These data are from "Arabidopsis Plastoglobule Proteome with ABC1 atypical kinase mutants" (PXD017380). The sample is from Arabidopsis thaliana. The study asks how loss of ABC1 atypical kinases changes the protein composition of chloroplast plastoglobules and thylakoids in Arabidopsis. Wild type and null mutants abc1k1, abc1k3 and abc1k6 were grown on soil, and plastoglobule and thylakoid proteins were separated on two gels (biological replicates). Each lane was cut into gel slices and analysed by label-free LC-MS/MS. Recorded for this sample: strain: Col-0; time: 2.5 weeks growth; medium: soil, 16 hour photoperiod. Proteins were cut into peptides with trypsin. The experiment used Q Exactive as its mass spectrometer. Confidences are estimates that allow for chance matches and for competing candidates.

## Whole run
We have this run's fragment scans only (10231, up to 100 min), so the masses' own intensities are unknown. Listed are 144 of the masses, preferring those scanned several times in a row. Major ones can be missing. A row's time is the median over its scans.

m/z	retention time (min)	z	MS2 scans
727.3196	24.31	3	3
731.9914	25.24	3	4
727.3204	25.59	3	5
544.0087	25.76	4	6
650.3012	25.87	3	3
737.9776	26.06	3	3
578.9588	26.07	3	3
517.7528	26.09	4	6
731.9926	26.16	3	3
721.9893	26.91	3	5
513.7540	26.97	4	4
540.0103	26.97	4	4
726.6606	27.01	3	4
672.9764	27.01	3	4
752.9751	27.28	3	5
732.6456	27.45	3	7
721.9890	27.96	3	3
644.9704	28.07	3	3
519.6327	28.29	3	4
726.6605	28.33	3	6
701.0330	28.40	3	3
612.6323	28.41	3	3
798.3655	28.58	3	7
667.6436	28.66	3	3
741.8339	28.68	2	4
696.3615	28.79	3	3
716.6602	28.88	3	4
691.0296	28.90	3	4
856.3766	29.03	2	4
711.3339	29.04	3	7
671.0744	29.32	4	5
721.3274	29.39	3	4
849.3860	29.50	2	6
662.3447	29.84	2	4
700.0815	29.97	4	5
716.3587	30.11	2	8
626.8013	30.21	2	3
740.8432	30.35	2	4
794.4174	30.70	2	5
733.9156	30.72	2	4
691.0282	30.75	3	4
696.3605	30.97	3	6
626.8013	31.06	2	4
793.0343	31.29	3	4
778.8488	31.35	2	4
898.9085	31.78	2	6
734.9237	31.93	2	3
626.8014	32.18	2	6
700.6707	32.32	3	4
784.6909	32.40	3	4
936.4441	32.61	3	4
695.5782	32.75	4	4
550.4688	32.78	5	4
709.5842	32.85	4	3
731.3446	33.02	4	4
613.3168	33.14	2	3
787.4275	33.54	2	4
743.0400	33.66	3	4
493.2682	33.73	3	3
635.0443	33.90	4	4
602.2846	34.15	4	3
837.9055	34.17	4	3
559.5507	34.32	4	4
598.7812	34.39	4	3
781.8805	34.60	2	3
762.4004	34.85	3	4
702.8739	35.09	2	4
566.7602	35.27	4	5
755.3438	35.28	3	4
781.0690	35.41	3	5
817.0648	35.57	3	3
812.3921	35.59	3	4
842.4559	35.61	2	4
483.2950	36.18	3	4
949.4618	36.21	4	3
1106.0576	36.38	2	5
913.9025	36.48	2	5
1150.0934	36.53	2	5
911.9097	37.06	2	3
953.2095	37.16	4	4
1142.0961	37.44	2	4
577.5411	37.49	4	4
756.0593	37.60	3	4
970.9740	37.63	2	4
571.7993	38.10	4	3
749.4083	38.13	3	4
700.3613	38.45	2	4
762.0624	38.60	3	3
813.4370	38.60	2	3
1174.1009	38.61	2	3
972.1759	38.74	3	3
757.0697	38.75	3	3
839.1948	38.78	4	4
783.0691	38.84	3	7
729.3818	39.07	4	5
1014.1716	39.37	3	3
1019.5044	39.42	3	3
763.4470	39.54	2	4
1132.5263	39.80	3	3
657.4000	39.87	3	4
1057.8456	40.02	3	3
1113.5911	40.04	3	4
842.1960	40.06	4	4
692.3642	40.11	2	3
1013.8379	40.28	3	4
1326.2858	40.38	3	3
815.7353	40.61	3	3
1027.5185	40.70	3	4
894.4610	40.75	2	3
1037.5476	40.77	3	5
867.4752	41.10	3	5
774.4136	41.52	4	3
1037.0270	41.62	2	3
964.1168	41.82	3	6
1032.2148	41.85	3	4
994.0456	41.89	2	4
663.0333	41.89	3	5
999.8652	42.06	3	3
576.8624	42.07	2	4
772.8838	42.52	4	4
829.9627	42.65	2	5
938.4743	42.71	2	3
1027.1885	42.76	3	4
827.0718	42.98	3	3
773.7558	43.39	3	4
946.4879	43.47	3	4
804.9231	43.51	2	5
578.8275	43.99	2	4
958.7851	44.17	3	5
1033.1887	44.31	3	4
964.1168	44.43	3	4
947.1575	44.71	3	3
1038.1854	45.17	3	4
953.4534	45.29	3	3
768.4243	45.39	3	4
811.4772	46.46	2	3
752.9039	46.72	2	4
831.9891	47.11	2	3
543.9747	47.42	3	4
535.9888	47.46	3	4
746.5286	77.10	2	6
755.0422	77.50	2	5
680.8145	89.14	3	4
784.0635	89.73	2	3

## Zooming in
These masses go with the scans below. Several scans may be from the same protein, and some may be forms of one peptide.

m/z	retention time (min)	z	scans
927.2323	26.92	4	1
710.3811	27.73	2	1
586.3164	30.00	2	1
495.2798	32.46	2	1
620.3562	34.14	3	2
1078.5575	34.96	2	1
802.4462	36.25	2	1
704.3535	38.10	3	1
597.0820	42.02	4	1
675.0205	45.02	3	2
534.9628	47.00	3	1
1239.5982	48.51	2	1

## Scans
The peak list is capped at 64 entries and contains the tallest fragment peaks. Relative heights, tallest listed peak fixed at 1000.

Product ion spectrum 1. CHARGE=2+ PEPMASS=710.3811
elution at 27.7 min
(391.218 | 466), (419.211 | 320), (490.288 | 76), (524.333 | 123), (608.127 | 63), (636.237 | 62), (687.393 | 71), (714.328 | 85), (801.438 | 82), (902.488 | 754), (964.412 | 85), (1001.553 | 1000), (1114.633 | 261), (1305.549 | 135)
Call: [-17.0265]-QGHIVTNYHVIR
Est. probability: 0.99
From: Protease Do-like 1, chloroplastic (DEGP1, O22609)
Peaks accounted for: y4 at 524.33; y5 at 687.39; y6 at 801.44; y7 at 902.49; y8 at 1001.55; y9 at 1114.63; b4 at 419.21

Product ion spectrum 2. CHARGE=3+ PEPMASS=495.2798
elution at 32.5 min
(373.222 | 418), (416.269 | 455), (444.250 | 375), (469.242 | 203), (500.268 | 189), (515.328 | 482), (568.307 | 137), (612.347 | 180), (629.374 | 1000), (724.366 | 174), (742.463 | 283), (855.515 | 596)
Call: TPVGGGVSSLNVQLR
Est. probability: 0.90
From: Isocitrate dehydrogenase [NAD] regulatory subunit 1, mitochondrial (IDH1, Q8LFC0)
Peaks accounted for: y3 at 416.27; y4 at 515.33; y5 at 629.37; y6 at 742.46; b6 at 469.24; b7 at 568.31; y5-NH3 at 612.35; b9-H2O at 724.37

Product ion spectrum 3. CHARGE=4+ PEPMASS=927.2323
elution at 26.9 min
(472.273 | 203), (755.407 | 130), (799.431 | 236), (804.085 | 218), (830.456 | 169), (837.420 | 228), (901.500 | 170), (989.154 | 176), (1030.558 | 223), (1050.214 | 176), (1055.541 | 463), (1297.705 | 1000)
Call: KTEEAPVVVEEEKKPEAEEEKPAVEASVTAPVEK
Est. probability: 0.60
From: Cytosolic calcium-binding protein 1 (CCaP1, Q9SXE9), if the peptide is right
Peaks accounted for: y4 at 472.27; y8 at 830.46; y9 at 901.50; y10 at 1030.56; y13 at 1297.71; y20++ at 1055.54; b7 at 755.41; b8-NH3 at 837.42

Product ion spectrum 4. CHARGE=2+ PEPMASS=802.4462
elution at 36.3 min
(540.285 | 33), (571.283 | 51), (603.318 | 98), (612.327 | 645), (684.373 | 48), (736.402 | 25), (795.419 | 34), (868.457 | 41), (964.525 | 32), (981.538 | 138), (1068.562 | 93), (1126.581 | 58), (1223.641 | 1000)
Call: AVPIPGSGLQLTNISH
Est. probability: 0.90
From: Chloroplast stem-loop binding protein of 41 kDa a, chloroplastic (CSP41A, Q9LYA9)
Peaks accounted for: y5 at 571.28; y6 at 684.37; y11 at 1126.58; y12 at 1223.64; y12++ at 612.33; y9-H2O at 964.53; y12-H2O++ at 603.32

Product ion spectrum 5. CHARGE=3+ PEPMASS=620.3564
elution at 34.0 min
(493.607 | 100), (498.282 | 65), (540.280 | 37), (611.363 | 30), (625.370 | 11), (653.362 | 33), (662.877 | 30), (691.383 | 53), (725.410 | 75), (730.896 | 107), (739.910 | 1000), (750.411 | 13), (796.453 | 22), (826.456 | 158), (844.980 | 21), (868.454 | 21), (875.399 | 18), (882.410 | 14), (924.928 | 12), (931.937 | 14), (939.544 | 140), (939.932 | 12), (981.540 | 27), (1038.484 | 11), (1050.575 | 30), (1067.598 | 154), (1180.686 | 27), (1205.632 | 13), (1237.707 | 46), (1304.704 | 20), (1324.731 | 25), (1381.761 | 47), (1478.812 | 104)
Relative to scan 4, this peptide measures about 255.17 Da heavier. Moved by the same mass, divided by the ion's charge: scan 4's y5 to 826.46 (y7 here), y6 to 939.54 (y8 here), y11 to 1381.76 (y13 here), y12 to 1478.81 (y14 here), y12++ to 739.91 (y14++ here).
Call: AVPIPGSGLQLTNISHVR
Est. probability: 0.99
From: Chloroplast stem-loop binding protein of 41 kDa a, chloroplastic (CSP41A, Q9LYA9)
Peaks accounted for: y4 at 498.28; y5 at 611.36; y6 at 725.41; y7 at 826.46; y8 at 939.54; y9 at 1067.60; y10 at 1180.69; y11 at 1237.71; y12 at 1324.73; y12++ at 662.88; y13 at 1381.76; y13++ at 691.38; y14 at 1478.81; y14++ at 739.91; y15++ at 796.45; y16++ at 844.98; y9-NH3 at 1050.58; PGSGLQ internal at 540.28

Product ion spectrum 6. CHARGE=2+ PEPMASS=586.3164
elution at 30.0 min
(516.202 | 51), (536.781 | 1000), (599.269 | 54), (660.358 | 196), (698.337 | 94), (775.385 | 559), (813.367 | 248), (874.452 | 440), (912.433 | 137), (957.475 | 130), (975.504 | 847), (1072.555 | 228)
Call: VPTVDGEVDLK
Est. probability: 0.99
From: Uncharacterized protein (C24_LOCUS20762, A0A5S9Y0X2)
Peaks accounted for: y6 at 660.36; y7 at 775.39; y8 at 874.45; y9 at 975.50; y10 at 1072.56; y10++ at 536.78; b7 at 698.34; b9 at 912.43; PTVDGE internal at 599.27

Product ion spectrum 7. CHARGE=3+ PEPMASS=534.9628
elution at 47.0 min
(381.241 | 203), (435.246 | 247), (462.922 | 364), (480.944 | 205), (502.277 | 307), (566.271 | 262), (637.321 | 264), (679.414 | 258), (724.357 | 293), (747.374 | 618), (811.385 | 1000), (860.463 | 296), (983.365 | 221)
Call: ANPVALLLSSAMM[+15.9949]LR
Est. probability: 0.65
Next best: ANPVALLLSSAM[+15.9949]MLR (prob. 0.20)
Same sequence; the site is what is uncertain.
From: Isocitrate dehydrogenase [NAD] regulatory subunit 1, mitochondrial (IDH1, Q8LFC0) (or a close relative)
Peaks accounted for (top candidate): y3 at 435.25; y4 at 566.27; y5 at 637.32; y6 at 724.36; y7 at 811.39; b7 at 679.41

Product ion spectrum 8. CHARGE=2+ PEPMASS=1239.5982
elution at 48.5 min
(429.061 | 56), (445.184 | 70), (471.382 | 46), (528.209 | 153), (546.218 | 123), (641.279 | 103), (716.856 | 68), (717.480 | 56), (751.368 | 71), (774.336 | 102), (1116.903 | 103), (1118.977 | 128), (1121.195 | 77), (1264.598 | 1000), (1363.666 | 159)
Call: [-17.0265]-QDAFTLDVLEVPQGSGSGFVWDK
Est. probability: 0.60
From: Protease Do-like 1, chloroplastic (DEGP1, O22609), if the peptide is right
Peaks accounted for: y6 at 751.37; y12 at 1264.60; y13 at 1363.67; b5 at 546.22; b7 at 774.34; b5-H2O at 528.21

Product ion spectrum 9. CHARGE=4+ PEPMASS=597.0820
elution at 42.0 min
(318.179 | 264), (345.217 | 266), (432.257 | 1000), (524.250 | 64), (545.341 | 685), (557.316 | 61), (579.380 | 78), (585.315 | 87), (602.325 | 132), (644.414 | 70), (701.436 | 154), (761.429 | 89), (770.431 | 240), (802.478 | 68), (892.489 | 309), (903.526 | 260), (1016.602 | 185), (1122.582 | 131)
Call: VFAIGNPFGLDHTLTTGVISGLR
Est. probability: 0.90
From: Protease Do-like 1, chloroplastic (DEGP1, O22609)
Peaks accounted for: y4 at 432.26; y5 at 545.34; y6 at 644.41; y7 at 701.44; y8 at 802.48; y9 at 903.53; y10 at 1016.60; y15++ at 770.43; y17++ at 892.49; b3 at 318.18; b6 at 602.33; y15-H2O++ at 761.43; b6-NH3 at 585.32

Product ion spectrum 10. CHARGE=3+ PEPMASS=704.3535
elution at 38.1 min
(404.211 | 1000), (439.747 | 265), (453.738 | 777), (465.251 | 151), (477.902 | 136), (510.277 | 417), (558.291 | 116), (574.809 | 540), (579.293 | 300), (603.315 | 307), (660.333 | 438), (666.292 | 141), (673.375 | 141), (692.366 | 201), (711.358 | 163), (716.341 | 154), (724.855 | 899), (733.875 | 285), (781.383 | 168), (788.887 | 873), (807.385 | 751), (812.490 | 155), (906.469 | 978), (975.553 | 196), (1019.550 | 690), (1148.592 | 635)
Call: unknown

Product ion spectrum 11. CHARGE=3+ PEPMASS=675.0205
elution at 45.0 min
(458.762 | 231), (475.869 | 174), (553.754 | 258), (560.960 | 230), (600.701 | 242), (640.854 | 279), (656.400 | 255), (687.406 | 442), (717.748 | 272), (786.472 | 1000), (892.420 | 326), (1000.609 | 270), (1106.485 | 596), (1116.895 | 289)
Call: GPGTTM[+15.9949]EFSVTLVEQLLGK
Est. probability: 0.60
From: Protein DJ-1 homolog B (DJ1B, Q9MAH3), if the peptide is right
Peaks accounted for: y6 at 687.41; y7 at 786.47; y9 at 1000.61; b11-H2O at 1106.49

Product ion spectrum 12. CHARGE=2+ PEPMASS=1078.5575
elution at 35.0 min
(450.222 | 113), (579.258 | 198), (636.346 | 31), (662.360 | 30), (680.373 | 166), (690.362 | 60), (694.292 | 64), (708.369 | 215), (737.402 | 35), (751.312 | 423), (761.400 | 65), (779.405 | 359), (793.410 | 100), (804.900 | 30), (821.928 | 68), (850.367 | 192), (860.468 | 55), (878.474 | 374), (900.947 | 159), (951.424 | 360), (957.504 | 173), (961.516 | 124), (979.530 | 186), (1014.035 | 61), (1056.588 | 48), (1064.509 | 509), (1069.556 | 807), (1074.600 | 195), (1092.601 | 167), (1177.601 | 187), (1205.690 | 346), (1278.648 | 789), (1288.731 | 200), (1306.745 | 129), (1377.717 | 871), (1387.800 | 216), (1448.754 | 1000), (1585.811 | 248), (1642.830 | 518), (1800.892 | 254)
Call: ELLSAGHAVTILTVGDESSEK
Est. probability: 0.99
From: Chloroplast stem-loop binding protein of 41 kDa a, chloroplastic (CSP41A, Q9LYA9)
Peaks accounted for: y4 at 450.22; y5 at 579.26; y6 at 694.29; y7 at 751.31; y8 at 850.37; y9 at 951.42; y10 at 1064.51; y11 at 1177.60; y12 at 1278.65; y13 at 1377.72; y14 at 1448.75; y15 at 1585.81; y15++ at 793.41; y16 at 1642.83; y16++ at 821.93; y18 at 1800.89; y18++ at 900.95; y19++ at 957.50; y20++ at 1014.04; b7 at 708.37; b8 at 779.41; b9 at 878.47; b10 at 979.53; b11 at 1092.60; b12 at 1205.69; b13 at 1306.75; b7-H2O at 690.36; b8-H2O at 761.40; b9-H2O at 860.47; b10-H2O at 961.52; b11-H2O at 1074.60; b13-H2O at 1288.73; b14-H2O at 1387.80; a7 at 680.37; p-H2O++ at 1069.56

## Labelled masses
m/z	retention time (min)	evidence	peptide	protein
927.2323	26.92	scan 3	KTEEAPVVVEEEKKPEAEEEKPAVEASVTAPVEK (uncertain)	CCaP1, if the peptide is right
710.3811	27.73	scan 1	[-17.0265]-QGHIVTNYHVIR	DEGP1
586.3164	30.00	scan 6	VPTVDGEVDLK	Uncharacterized protein (A0A5S9Y0X2)
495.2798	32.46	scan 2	TPVGGGVSSLNVQLR	IDH1
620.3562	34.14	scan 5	AVPIPGSGLQLTNISHVR	CSP41A
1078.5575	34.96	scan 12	ELLSAGHAVTILTVGDESSEK	CSP41A
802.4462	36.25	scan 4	AVPIPGSGLQLTNISH	CSP41A
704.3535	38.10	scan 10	unlabelled	-
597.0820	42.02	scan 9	VFAIGNPFGLDHTLTTGVISGLR	DEGP1
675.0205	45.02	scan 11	GPGTTM[+15.9949]EFSVTLVEQLLGK (uncertain)	DJ1B, if the peptide is right
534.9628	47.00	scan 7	ANPVALLLSSAMM[+15.9949]LR (site uncertain)	IDH1 (or a close relative)
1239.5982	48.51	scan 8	[-17.0265]-QDAFTLDVLEVPQGSGSGFVWDK (uncertain)	DEGP1, if the peptide is right

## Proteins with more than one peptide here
- Scans 1 and 9: 2 peptides of Protease Do-like 1, chloroplastic (DEGP1, O22609). These scans cover residues 165-176 and 233-255 of its 439 residues. Scan 8 may belong here too.
- Scans 2 and 7: 2 peptides of Isocitrate dehydrogenase [NAD] regulatory subunit 1, mitochondrial (IDH1, Q8LFC0). These scans cover residues 102-116 and 306-320 of its 367 residues. 1 of the peptides could also come from a close relative.
- Scans 4, 5 and 12: 3 peptides of Chloroplast stem-loop binding protein of 41 kDa a, chloroplastic (CSP41A, Q9LYA9). These scans cover residues 102-122 and 260-277 of its 406 residues.